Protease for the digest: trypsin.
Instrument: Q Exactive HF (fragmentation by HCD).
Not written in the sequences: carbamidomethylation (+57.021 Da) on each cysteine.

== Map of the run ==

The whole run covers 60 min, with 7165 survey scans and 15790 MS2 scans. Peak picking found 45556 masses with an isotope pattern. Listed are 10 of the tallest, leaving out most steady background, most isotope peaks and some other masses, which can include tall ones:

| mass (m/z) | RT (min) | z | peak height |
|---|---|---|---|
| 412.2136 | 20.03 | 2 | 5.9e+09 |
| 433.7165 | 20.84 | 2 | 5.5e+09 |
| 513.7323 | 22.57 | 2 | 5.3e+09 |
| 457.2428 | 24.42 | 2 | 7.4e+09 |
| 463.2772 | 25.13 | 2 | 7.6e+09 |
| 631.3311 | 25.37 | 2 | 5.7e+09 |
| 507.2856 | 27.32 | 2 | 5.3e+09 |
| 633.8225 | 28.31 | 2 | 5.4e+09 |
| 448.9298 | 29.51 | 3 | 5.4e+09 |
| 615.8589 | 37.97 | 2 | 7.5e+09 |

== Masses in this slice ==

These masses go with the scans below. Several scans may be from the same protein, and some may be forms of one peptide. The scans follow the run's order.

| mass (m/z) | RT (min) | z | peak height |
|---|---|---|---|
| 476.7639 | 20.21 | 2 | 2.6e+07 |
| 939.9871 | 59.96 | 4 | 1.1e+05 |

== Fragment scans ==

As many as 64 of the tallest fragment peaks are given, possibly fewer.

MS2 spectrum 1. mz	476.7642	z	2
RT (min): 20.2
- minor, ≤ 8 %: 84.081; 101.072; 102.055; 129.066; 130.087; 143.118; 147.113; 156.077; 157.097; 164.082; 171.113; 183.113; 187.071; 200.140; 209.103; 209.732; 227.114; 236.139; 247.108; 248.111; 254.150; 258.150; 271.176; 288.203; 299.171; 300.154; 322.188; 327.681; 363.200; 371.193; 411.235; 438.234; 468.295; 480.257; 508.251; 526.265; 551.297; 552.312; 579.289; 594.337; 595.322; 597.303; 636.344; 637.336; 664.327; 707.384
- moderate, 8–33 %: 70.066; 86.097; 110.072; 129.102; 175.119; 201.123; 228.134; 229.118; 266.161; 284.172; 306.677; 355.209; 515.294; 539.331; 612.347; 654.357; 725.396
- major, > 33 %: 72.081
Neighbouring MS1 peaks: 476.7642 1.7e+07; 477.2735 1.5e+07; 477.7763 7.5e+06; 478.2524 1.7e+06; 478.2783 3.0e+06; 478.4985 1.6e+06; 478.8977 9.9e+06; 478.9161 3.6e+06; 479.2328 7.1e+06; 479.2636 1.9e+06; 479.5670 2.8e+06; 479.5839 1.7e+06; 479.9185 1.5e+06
Candidate: AAGVGELHAK
ID confidence: 0.60
Other possibilities: -
Fragment annotation: 72.081 [Imm-V], 228.134 [int AGV], 654.357 [y6], 86.097 [Imm-L/I], 201.123 [y2-NH3], 129.102 [y1-H2O], 355.209 [y3], 110.072 [Imm-H], 147.113 [y1], 468.295 [y4], 200.140 [y2-H2O], 84.081 [Imm-K-NH3], 271.176 [a4], 102.055 [Imm-E], 327.681 [y6++], 130.087 [y1-NH3], 636.344 [y6-H2O], 299.171 [b4], 322.188 [int LHA], 637.336 [y6-NH3], 300.154 [int GEL]

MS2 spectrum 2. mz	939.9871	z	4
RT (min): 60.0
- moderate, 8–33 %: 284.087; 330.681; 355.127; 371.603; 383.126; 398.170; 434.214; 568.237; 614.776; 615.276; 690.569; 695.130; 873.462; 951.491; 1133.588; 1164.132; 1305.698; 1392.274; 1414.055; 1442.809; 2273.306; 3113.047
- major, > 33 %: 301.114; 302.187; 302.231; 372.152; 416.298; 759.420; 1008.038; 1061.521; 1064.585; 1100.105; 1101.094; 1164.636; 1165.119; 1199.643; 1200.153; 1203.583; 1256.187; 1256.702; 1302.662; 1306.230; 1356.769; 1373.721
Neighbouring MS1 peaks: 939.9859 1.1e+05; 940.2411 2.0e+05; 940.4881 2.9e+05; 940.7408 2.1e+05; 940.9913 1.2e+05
Candidate: ANDAAGDGTTTATVLAQAIITEGLKAVAAGMNPMDLKR
ID confidence: 0.90
Other possibilities: -
Fragment annotation: 301.114 [b3], 1200.153 [y23++ isotope], 1164.636 [y22++ isotope], 1199.643 [y23++], 1008.038 [y19++], 1256.187 [y24++], 1100.105 [y21++], 372.152 [b4], 759.420 [y6], 1061.521 [y9], 1302.662 [y12], 1373.721 [y13], 1064.585 [y20++], 1203.583 [y11], 416.298 [y3], 1164.132 [y22++], 355.127 [b4-NH3], 951.491 [y18++], 284.087 [b3-NH3], 873.462 [y7]

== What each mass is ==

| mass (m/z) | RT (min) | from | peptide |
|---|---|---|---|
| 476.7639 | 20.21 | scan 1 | AAGVGELHAK (uncertain) |
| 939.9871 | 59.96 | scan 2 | ANDAAGDGTTTATVLAQAIITEGLKAVAAGMNPMDLKR |